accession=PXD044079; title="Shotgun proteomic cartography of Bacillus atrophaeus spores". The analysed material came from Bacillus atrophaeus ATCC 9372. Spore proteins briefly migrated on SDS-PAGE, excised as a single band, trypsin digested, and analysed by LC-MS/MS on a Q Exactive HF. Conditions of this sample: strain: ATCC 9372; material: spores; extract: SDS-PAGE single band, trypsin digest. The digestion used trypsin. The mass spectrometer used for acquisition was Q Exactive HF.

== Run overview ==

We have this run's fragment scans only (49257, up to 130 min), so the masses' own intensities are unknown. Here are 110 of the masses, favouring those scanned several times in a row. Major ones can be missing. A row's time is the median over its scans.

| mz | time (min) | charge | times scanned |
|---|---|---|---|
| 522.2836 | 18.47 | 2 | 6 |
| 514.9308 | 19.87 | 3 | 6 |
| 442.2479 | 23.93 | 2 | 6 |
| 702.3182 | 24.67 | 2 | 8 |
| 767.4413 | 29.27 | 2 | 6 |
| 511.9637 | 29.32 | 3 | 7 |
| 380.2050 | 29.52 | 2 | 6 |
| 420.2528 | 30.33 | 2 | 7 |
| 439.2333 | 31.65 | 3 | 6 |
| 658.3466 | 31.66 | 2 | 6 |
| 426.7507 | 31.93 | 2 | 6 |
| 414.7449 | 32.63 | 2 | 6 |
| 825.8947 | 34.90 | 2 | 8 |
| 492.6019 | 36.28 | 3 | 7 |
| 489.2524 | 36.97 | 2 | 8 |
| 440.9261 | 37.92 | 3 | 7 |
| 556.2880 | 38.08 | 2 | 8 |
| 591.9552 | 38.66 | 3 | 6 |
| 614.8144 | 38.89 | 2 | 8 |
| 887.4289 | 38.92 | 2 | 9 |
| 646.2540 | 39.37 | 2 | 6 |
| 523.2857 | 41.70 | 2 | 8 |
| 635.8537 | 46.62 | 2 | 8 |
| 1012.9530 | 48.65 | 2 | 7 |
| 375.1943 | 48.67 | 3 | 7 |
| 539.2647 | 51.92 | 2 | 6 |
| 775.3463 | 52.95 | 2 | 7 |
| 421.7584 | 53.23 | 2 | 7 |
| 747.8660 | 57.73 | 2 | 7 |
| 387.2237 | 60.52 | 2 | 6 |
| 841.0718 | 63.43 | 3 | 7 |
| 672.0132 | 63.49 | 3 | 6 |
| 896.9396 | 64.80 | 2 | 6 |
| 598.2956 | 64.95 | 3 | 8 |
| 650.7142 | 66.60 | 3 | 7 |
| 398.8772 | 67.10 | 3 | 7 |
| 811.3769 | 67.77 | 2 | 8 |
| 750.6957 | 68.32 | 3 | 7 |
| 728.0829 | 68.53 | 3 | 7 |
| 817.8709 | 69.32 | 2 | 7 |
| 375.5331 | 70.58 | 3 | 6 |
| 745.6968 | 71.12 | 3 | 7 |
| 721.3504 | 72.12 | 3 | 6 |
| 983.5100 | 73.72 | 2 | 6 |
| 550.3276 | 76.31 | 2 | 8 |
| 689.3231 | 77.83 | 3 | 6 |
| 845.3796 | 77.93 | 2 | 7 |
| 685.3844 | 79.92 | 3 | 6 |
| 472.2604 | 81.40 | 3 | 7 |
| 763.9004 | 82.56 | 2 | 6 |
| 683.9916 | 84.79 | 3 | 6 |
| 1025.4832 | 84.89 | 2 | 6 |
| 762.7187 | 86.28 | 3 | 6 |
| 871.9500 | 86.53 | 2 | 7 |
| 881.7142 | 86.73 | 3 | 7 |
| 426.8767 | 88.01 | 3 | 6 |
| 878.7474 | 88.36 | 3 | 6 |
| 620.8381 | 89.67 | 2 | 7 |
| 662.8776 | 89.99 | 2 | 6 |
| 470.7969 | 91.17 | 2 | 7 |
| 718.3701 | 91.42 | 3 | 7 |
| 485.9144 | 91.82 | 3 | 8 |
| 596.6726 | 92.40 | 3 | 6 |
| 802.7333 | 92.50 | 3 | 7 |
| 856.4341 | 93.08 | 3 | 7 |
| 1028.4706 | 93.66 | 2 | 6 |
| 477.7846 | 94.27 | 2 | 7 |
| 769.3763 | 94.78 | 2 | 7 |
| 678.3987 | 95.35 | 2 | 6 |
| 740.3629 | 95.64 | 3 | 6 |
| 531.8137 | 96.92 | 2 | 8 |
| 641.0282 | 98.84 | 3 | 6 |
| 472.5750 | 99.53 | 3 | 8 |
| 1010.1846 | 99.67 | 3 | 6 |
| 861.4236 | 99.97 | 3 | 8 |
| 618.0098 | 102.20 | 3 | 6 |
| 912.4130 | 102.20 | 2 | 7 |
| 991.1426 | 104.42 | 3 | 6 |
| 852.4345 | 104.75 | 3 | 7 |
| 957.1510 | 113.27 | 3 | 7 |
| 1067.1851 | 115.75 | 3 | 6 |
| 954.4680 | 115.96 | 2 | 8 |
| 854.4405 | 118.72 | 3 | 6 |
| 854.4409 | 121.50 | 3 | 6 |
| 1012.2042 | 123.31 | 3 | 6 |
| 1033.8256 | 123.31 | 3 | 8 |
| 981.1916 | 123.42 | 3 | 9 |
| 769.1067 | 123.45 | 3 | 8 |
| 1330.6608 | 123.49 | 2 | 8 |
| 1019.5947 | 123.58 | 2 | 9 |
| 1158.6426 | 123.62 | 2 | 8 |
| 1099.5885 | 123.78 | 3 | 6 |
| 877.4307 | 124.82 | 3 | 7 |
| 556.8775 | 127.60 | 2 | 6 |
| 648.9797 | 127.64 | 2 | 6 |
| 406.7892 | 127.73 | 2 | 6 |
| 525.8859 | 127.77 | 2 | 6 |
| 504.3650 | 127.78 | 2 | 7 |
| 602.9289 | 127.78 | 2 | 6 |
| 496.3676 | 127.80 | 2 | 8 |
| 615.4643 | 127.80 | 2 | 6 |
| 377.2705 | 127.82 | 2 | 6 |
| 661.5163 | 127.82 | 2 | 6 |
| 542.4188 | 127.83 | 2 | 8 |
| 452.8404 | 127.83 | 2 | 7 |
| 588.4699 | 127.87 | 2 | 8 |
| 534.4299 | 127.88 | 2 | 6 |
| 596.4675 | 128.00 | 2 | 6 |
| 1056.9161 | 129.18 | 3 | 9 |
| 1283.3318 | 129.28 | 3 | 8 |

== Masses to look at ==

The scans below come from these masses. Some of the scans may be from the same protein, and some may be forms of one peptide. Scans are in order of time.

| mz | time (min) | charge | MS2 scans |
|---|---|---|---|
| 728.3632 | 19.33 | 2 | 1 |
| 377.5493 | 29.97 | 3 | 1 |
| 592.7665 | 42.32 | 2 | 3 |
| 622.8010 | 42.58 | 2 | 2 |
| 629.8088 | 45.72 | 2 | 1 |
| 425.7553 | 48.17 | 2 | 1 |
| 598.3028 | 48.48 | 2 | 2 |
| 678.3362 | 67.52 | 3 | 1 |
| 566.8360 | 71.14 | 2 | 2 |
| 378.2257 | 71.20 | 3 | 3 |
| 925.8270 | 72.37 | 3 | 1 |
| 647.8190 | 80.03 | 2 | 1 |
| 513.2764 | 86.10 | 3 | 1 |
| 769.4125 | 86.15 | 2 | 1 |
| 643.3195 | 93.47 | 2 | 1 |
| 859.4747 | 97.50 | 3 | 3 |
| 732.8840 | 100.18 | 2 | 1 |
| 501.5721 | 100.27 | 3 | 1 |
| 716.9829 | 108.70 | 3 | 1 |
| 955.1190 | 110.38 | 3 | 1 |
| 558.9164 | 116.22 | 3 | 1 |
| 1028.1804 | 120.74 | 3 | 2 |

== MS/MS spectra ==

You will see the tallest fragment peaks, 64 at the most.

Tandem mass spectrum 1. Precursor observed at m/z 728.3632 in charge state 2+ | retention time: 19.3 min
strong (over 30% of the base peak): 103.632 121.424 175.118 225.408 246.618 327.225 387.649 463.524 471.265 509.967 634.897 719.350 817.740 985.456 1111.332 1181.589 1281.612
Best hit: RAPTAETEEPQAR
Assignment confidence: tentative, 60%
Protein: Morphogenetic spore protein (Stage VI sporulation) (BATR1942_11825, A0ABN3ZAX3), if the peptide is right
Matched peaks: b9 985.456; y4 471.265; precursor-H2O++ 719.350; b12 1281.612; y1 175.118

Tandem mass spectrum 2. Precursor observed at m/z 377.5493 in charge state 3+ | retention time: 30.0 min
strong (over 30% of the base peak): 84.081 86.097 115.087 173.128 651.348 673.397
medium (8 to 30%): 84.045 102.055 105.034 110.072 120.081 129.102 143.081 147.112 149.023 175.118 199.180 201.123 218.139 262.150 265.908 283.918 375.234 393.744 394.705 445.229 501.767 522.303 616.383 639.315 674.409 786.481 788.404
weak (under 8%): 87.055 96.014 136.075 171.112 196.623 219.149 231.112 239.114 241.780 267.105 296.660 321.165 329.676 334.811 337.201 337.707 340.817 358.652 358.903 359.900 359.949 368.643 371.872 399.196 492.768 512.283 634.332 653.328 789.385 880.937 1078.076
Best hit: KLTHEFLSR
Assignment confidence: confident, 99%
Protein: K+/H+ antiporter for K+ efflux (BATR1942_02550, A0ABM5LUD9)
Matched peaks: immonium L/I 86.097; immonium K-NH3 84.081; y5 651.348; y4 522.303; immonium E 102.055; immonium F 120.081; y6++ 394.705; immonium H 110.072; y3 375.234; y2 262.150; y1 175.118; y7++ 445.229; y6 788.404; immonium E-H2O 84.045; y8++ 501.767; precursor-NH3+++ 371.872; b5-NH3++ 296.660; y8-H2O++ 492.768

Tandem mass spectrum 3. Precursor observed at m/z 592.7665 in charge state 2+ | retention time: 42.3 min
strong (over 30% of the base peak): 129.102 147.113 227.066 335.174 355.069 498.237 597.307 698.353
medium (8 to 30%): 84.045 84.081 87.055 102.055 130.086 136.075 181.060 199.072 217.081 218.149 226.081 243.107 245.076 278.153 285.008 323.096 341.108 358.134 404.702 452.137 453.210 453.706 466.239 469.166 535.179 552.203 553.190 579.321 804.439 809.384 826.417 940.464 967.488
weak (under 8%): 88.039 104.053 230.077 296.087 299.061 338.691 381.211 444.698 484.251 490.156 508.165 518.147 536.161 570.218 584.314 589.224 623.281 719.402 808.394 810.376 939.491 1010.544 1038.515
Best hit: EDNQTVYGMK
Assignment confidence: fairly confident, 90%
Protein: Spore coat protein (BATR1942_02180, A0ABM5LUP9)
Matched peaks: y4 498.237; y3 335.174; y6 698.353; y1 147.113; y5 597.307; y1-H2O 129.102; b2-H2O 227.066; immonium Y 136.075; y1-NH3 130.086; immonium E-H2O 84.045; b3-H2O 341.108; a1 102.055; immonium K-NH3 84.081; y2 278.153; internal-DNQ 358.134; y7-NH3 809.384; y7 826.417; y8 940.464; b2 245.076; immonium N 87.055; internal-NQ 243.107; b4-H2O 469.166; a2 217.081; y7-H2O++ 404.702; b5-H2O 570.218; immonium D 88.039; y7-H2O 808.394; internal-DN 230.077; immonium M 104.053
Apparently also in the isolation window: RPPDLPQYAK (2+), giving y2 218.149; y3 381.211; b4 466.239; b5 579.321; b7 804.439

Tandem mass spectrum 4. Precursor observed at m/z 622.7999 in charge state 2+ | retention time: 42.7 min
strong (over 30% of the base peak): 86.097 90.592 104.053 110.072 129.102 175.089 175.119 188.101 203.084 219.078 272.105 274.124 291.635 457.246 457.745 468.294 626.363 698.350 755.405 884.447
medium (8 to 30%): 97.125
Best hit: MSAAEEASPPVR
Assignment confidence: confident, 99%
Protein: Morphogenetic spore protein (Stage VI sporulation) (BATR1942_11825, A0ABN3ZAX3)
Matched peaks: y8 884.447; y7 755.405; y4 468.294; b3-H2O 272.105; y6 626.363; immonium M 104.053; y1 175.119; b2 219.078

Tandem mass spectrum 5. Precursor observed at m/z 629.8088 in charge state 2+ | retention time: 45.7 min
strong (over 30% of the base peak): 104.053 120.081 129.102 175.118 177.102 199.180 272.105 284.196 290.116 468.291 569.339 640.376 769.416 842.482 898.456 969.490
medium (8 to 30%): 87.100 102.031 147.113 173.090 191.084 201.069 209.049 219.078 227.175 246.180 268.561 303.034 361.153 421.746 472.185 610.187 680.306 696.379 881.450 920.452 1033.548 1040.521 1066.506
Best hit: MSAAEEATPPVR
Assignment confidence: confident, 99%
Protein: Morphogenetic spore protein (Stage VI sporulation) (BATR1942_11825, A0ABN3ZAX3)
Matched peaks: y4 468.291; y7 769.416; y8 898.456; y6 640.376; b3-H2O 272.105; y9 969.490; y5 569.339; immonium M 104.053; y1 175.118; b3 290.116; b4 361.153; y10 1040.521; b2 219.078; a2 191.084; b5-H2O 472.185; b2-H2O 201.069; internal-AT 173.090

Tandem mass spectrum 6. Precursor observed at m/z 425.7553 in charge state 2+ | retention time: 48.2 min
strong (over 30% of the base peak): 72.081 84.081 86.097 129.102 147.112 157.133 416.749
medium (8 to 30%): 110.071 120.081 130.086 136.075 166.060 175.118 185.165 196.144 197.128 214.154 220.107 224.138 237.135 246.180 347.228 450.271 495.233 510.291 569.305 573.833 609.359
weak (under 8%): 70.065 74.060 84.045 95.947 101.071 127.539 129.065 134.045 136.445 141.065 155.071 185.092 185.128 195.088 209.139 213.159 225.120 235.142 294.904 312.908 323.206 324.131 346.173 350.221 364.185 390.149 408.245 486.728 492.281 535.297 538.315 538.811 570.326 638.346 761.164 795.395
Best hit: QLVYTVK
Assignment confidence: confident, 99%
Protein: Nod factor export ATP-binding protein I (BATR1942_00940, A0ABM5LTR4)
Matched peaks: immonium V 72.081; immonium L/I 86.097; immonium K-NH3 84.081; y1 147.112; y1-H2O 129.102; precursor-H2O++ 416.749; y1-NH3 130.086; y2 246.180; y4 510.291; immonium Y 136.075; internal-LV-CO 185.165; y3 347.228; y5 609.359; a2 214.154; b2-H2O 224.138; immonium Q-NH3 84.045; a1 101.071; internal-VYT 364.185; internal-VYT-H2O 346.173; immonium T 74.060; b3-H2O 323.206; y4-H2O 492.281; b2-NH3 225.120; internal-LV 213.159

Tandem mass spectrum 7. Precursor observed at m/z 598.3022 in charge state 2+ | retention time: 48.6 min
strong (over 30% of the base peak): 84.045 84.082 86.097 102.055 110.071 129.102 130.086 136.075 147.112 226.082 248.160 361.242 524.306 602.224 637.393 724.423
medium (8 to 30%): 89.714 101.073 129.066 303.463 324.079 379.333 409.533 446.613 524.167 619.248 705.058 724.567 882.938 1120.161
Best hit: ENNNSLYLTK
Assignment confidence: confident, 99%
Protein: Morphogenetic spore protein (Stage VI sporulation) (BATR1942_11825, A0ABN3ZAX3)
Matched peaks: y2 248.160; y4 524.306; y3 361.242; immonium L/I 86.097; y1 147.112; y1-H2O 129.102; immonium E-H2O 84.045; a1 102.055; b2-H2O 226.082; immonium K-NH3 84.082; y1-NH3 130.086; y5 637.393; y6 724.423; immonium Y 136.075

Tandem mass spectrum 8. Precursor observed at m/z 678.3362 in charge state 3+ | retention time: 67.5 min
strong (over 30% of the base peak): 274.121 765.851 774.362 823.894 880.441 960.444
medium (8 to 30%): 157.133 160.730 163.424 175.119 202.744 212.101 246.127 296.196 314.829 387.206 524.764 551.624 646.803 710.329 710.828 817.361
Best hit: IC[Carbamidomethyl]IVQQQDTIDRVC[Carbamidomethyl]ER
Assignment confidence: fairly confident, 90%
Protein: Morphogenetic spore protein (Stage VI sporulation) (BATR1942_11825, A0ABN3ZAX3)
Matched peaks: y14++ 880.441; y13++ 823.894; b2 274.121; y12-NH3++ 765.851; y15++ 960.444; y12++ 774.362; b3 387.206; a2 246.127; y8++ 524.764; y1 175.119; y11++ isotope 710.828; y6-NH3 817.361; y11++ 710.329

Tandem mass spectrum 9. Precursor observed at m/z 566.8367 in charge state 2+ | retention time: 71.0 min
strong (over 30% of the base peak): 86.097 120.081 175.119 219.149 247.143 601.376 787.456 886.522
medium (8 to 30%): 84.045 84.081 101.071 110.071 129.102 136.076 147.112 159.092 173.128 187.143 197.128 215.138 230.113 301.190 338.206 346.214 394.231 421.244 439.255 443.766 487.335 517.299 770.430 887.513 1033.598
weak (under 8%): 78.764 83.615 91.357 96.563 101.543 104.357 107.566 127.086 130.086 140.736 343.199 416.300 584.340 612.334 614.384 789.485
Best hit: VFVWNAIKR
Assignment confidence: confident, 99%
Protein: Nod factor export ATP-binding protein I (BATR1942_00940, A0ABM5LTR4)
Matched peaks: a2 219.149; y6 787.456; b2 247.143; immonium L/I 86.097; y7 886.522; immonium F 120.081; y5 601.376; y1 175.119; y7++ 443.766; immonium K-NH3 84.081; y8++ 517.299; y4 487.335; immonium W 159.092; y6++ 394.231; b3 346.214; y8 1033.598; y6-NH3 770.430; y5++ 301.190; y3 416.300

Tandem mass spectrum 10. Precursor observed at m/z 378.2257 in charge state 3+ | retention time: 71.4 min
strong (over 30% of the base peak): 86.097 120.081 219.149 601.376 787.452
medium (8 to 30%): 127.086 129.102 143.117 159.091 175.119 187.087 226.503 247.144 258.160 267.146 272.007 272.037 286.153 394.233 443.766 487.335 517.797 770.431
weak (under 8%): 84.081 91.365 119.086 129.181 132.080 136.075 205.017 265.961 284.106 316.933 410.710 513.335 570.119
Same neutral mass as scan 9, in a different charge state and at about the same time. Shared peaks include scan 9's b2, y1, y4, y5, y6, y6++ and y7++.
Best hit: VFVWNAIKR
Assignment confidence: confident, 99%
Protein: Nod factor export ATP-binding protein I (BATR1942_00940, A0ABM5LTR4)
Matched peaks: immonium F 120.081; y5 601.376; a2 219.149; y6 787.452; immonium L/I 86.097; b2 247.144; immonium W 159.091; y6++ 394.233; y1 175.119; y7++ 443.766; internal-VW-CO 258.160; y4 487.335; y6-NH3 770.431; internal-VW 286.153; immonium K-NH3 84.081

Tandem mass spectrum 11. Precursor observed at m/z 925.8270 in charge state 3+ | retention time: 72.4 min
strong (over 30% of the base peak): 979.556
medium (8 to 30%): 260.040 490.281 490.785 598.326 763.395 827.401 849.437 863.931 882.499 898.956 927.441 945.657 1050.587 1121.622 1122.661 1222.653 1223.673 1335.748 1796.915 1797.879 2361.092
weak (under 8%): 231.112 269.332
Best hit: LRQEAEAEKQAGEITAAPPVPETALR
Assignment confidence: fairly confident, 90%
Protein: Morphogenetic spore protein (Stage VI sporulation) (BATR1942_11825, A0ABN3ZAX3)
Matched peaks: y9 979.556; y9++ isotope 490.785; y9++ 490.281; y10 1050.587; y12 1222.653; b17++ 898.956; y11 1121.622; b8 927.441; y8 882.499; b17 1796.915; y13 1335.748; b5 598.326

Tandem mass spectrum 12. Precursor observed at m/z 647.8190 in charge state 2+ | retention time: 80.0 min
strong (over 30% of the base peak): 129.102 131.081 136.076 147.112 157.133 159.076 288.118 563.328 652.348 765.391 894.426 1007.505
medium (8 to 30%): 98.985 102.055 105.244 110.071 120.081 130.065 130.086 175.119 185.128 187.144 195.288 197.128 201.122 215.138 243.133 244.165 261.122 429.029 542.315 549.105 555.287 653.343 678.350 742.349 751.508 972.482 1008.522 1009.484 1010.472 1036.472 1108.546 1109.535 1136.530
Best hit: SAEIESDFLQR
Assignment confidence: confident, 99%
Protein: Acetyl-S-AcpK beta-ketothioester polyketide intermediate transferase (BATR1942_06380, A0ABM5LWW8)
Matched peaks: y7 894.426; b2 159.076; y6 765.391; b3 288.118; y8 1007.505; a2 131.081; y4 563.328; immonium E 102.055; internal-EI-CO 215.138; immonium F 120.081; y1 175.119; y5 678.350; internal-EI 243.133

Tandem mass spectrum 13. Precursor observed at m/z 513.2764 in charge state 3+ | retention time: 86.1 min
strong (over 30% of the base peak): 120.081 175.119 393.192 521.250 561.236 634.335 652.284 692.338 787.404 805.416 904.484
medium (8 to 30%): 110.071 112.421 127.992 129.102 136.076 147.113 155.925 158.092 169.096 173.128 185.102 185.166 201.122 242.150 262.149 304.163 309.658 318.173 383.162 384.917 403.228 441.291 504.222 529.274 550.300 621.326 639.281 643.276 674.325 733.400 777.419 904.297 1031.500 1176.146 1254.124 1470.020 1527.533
Best hit: GVDHPVSLVLQMSR
Assignment confidence: confident, 99%
Protein: Branched-chain amino acid transporter (BATR1942_02330, A0ABM5LUT8)
Matched peaks: y5 634.335; y4 521.250; b8 805.416; y1 175.119; y3 393.192; b9 904.484; b8-H2O 787.404; b7 692.338; immonium H 110.071; a2 129.102; y6 733.400; b7-H2O 674.325; y4-NH3 504.222; y2 262.149; a8 777.419; internal-LQ 242.150; internal-SL 201.122; internal-SL-CO 173.128; y1-NH3 158.092

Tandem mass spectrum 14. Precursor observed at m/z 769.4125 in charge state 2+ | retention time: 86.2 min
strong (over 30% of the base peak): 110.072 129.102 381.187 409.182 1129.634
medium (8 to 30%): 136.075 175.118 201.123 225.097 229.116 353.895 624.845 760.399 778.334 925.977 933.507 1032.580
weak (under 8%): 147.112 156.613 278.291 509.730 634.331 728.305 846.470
Best hit: GVDHPVSLVLQMSR
Assignment confidence: fairly confident, 90%
Protein: Branched-chain amino acid transporter (BATR1942_02330, A0ABM5LUT8)
Matched peaks: y10 1129.634; a4 381.187; immonium H 110.072; b4 409.182; a2 129.102; y8 933.507; y1 175.118; y11-H2O++ 624.845; y9 1032.580; precursor-H2O++ 760.399; internal-SL 201.123; y5 634.331

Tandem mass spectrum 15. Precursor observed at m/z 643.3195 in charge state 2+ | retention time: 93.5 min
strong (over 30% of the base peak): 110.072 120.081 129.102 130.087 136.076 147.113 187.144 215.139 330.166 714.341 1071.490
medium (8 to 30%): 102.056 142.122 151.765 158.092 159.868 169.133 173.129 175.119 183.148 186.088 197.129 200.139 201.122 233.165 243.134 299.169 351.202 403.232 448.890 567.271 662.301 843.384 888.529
Best hit: LTDLEFSEGFK
Assignment confidence: confident, 99%
Protein: 2,3-diketo-5-methylthiopentyl-1-phosphate enolase (mtnW, A0ABN3Z766)
Matched peaks: y1-H2O 129.102; immonium F 120.081; a2 187.144; y1-NH3 130.087; y9 1071.490; y1 147.113; b2 215.139; y6 714.341; b3 330.166; y7 843.384; y3 351.202; b2-H2O 197.129; immonium E 102.056; y5 567.271; internal-LE 243.134

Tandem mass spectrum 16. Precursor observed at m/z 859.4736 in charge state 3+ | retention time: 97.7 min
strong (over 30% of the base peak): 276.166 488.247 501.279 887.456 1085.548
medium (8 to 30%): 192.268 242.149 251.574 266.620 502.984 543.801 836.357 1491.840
Best hit: AIIHKPTILFLDEPTTGLDPQTR
Assignment confidence: tentative, 60%
Protein: Nod factor export ATP-binding protein I (BATR1942_00940, A0ABM5LTR4), if the peptide is right
Matched peaks: y4 501.279; y10 1085.548; y2 276.166; y8 887.456; b13 1491.840

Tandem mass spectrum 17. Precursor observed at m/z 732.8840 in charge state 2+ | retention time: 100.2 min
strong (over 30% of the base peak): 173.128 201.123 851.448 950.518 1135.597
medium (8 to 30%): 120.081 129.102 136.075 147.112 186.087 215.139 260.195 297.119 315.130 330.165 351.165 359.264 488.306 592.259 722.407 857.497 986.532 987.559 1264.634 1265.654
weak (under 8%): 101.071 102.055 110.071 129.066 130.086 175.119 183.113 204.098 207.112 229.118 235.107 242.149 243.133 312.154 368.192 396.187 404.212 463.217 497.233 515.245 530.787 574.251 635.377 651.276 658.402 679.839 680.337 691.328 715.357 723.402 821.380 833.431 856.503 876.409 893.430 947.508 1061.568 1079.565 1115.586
Best hit: SLEGQVESFEVIK
Assignment confidence: confident, 99%
Protein: Nod factor export ATP-binding protein I (BATR1942_00940, A0ABM5LTR4)
Matched peaks: a2 173.128; b2 201.123; y8 950.518; y7 851.448; y10 1135.597; y6 722.407; internal-EGQ-H2O 297.119; y11 1264.634; y1-H2O 129.102; y1 147.112; internal-EGQ 315.130; y2 260.195; internal-GQ 186.087; internal-LE-CO 215.139; immonium F 120.081; b3 330.165; y4 488.306; y3 359.264; immonium E 102.055; internal-SF 235.107; y5 635.377; y1-NH3 130.086; immonium Q 101.071; internal-SF-CO 207.112; y7-H2O 833.431; internal-VESF 463.217; b3-H2O 312.154; internal-VE 229.118; internal-LE 243.133; b2-H2O 183.113; b5 515.245; b5-H2O 497.233; y9-H2O++ 530.787

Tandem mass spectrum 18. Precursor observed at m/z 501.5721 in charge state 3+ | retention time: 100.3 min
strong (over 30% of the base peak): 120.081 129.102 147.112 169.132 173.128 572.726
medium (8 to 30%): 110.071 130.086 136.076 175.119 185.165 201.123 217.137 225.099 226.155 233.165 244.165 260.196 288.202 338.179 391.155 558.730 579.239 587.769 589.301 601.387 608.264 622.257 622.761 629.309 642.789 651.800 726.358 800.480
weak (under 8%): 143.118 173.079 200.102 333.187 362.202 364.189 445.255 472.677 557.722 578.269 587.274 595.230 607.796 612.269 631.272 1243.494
Best hit: SLEGQVESFEVIK plus a calcium ion in place of two protons (+37.947 Da), site not determined
Assignment confidence: tentative, 40%
Protein: Nod factor export ATP-binding protein I (BATR1942_00940, A0ABM5LTR4), if the peptide is right
Matched peaks: a2 173.128; y1 147.112; y1-H2O 129.102; immonium F 120.081; y1-NH3 130.086; y11-H2O++ 642.789; b2 201.123; y11++ 651.800; y2 260.196; y10-H2O++ 578.269; y10++ 587.274

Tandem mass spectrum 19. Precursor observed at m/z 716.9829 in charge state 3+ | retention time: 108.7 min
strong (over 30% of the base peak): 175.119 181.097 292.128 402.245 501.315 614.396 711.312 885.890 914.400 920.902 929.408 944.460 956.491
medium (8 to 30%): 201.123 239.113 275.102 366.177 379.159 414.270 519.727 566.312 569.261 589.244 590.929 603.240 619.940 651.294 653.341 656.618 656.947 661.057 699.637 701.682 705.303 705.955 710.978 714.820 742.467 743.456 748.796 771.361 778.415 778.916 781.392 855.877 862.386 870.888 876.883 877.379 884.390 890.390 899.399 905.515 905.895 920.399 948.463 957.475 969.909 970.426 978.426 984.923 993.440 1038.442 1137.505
Best hit: not identified

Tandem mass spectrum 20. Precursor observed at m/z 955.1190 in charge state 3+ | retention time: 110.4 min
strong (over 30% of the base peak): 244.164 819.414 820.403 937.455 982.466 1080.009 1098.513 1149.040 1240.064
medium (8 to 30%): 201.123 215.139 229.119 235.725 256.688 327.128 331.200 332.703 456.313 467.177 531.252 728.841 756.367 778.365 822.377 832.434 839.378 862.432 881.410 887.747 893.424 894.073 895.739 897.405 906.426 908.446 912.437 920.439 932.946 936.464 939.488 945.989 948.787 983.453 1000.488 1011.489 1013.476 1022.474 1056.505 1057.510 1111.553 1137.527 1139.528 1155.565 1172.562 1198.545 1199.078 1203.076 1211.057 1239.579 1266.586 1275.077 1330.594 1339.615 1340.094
Best hit: none found

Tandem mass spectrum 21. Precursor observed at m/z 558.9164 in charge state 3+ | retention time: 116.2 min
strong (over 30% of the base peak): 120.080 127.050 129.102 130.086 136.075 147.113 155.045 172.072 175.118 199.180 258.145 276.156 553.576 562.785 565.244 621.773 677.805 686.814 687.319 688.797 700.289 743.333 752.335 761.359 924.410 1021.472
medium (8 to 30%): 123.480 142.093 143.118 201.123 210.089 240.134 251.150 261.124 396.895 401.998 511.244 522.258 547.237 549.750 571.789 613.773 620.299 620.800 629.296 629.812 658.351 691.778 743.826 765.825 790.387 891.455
Best hit: GNMDDVFINIIEEK plus a calcium ion in place of two protons (+37.947 Da), site not determined
Assignment confidence: fairly confident, 90%
Protein: Nod factor export ATP-binding protein I (BATR1942_00940, A0ABM5LTR4)
Matched peaks: immonium F 120.080; y1-NH3 130.086; y1-H2O 129.102; y1 147.113; y2-H2O 258.145; b2 172.072; y11++ isotope 687.319; y11-H2O++ 677.805; y2 276.156; b2-NH3 155.045; y12-H2O++ 743.333; y11++ 686.814; y12++ 752.335; y9-H2O++ 562.785; y9++ 571.789; y10-NH3++ 620.800; y10-H2O++ 620.299; y8++ 522.258; y12-NH3++ 743.826; y10++ 629.296

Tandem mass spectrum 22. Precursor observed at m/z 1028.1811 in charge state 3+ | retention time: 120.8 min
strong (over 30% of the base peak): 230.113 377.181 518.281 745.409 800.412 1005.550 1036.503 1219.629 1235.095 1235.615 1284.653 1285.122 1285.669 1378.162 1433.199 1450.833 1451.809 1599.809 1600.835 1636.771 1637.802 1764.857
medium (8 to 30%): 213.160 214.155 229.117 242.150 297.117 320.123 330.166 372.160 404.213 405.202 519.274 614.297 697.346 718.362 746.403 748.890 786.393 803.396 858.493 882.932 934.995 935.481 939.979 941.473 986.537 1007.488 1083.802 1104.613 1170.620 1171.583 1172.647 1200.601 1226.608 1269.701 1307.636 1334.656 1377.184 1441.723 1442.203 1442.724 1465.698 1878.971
Best hit: SLEGQVESFEVIKGNMDDVFINIIEEK
Assignment confidence: confident, 99%
Protein: Nod factor export ATP-binding protein I (BATR1942_00940, A0ABM5LTR4)
Matched peaks: y14 1636.771; y8 1005.550; y6 745.409; y4 518.281; y21++ 1235.095; b15-H2O 1599.809; y15 1764.857; y22++ 1284.653; b15-H2O++ 800.412; y25-NH3++ 1433.199; b3 330.166; b22++ 1226.608; y3 405.202; y24++ 1377.184; y12 1465.698; y25++ 1441.723; y9 1104.613; y7 858.493; y15++ 882.932

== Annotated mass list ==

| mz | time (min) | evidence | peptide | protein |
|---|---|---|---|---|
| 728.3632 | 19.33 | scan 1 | RAPTAETEEPQAR (uncertain) | Morphogenetic spore protein (Stage VI sporulation) (A0ABN3ZAX3), if the peptide is right |
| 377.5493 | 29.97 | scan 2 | KLTHEFLSR | K+/H+ antiporter for K+ efflux (A0ABM5LUD9) |
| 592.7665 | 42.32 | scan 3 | EDNQTVYGMK | Spore coat protein (A0ABM5LUP9) |
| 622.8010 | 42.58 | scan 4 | MSAAEEASPPVR | Morphogenetic spore protein (Stage VI sporulation) (A0ABN3ZAX3) |
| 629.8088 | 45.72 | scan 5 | MSAAEEATPPVR | Morphogenetic spore protein (Stage VI sporulation) (A0ABN3ZAX3) |
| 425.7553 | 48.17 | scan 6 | QLVYTVK | Nod factor export ATP-binding protein I (A0ABM5LTR4) |
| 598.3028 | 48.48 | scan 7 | ENNNSLYLTK | Morphogenetic spore protein (Stage VI sporulation) (A0ABN3ZAX3) |
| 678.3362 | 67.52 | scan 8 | IC[Carbamidomethyl]IVQQQDTIDRVC[Carbamidomethyl]ER | Morphogenetic spore protein (Stage VI sporulation) (A0ABN3ZAX3) |
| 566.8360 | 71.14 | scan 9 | VFVWNAIKR | Nod factor export ATP-binding protein I (A0ABM5LTR4) |
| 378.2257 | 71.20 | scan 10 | VFVWNAIKR | Nod factor export ATP-binding protein I (A0ABM5LTR4) |
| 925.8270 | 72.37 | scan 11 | LRQEAEAEKQAGEITAAPPVPETALR | Morphogenetic spore protein (Stage VI sporulation) (A0ABN3ZAX3) |
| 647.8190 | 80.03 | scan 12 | SAEIESDFLQR | Acetyl-S-AcpK beta-ketothioester polyketide intermediate transferase (A0ABM5LWW8) |
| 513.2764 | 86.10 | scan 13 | GVDHPVSLVLQMSR | Branched-chain amino acid transporter (A0ABM5LUT8) |
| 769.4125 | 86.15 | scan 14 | GVDHPVSLVLQMSR | Branched-chain amino acid transporter (A0ABM5LUT8) |
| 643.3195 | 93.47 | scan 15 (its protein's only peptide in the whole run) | LTDLEFSEGFK | mtnW (rests on one peptide) |
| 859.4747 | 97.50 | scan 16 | AIIHKPTILFLDEPTTGLDPQTR (uncertain) | Nod factor export ATP-binding protein I (A0ABM5LTR4), if the peptide is right |
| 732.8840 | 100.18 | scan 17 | SLEGQVESFEVIK | Nod factor export ATP-binding protein I (A0ABM5LTR4) |
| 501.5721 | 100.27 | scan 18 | SLEGQVESFEVIK + a calcium ion in place of two protons (+37.947 Da) (site open) (only a guess) | Nod factor export ATP-binding protein I (A0ABM5LTR4), if the peptide is right |
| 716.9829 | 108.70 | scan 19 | unknown | - |
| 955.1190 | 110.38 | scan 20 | unknown | - |
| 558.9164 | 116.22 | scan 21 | GNMDDVFINIIEEK and a calcium ion in place of two protons (+37.947 Da), position not fixed by the fragments | Nod factor export ATP-binding protein I (A0ABM5LTR4) |
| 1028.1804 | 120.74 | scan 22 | SLEGQVESFEVIKGNMDDVFINIIEEK | Nod factor export ATP-binding protein I (A0ABM5LTR4) |

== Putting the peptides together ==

- Scans 4, 5, 7, 8 and 11: 5 peptides of Morphogenetic spore protein (Stage VI sporulation) (BATR1942_11825, A0ABN3ZAX3). These scans cover residues 267-278, 361-372, 542-567, 787-796 and 810-825 of its 861 residues. Scan 1 may belong here too.
- Scans 6, 9, 10, 17, 21 and 22: 5 peptides of Nod factor export ATP-binding protein I (BATR1942_00940, A0ABM5LTR4). These scans cover residues 177-185, 254-260 and 280-306 of its 318 residues. Scans 16 and 18 may belong here too.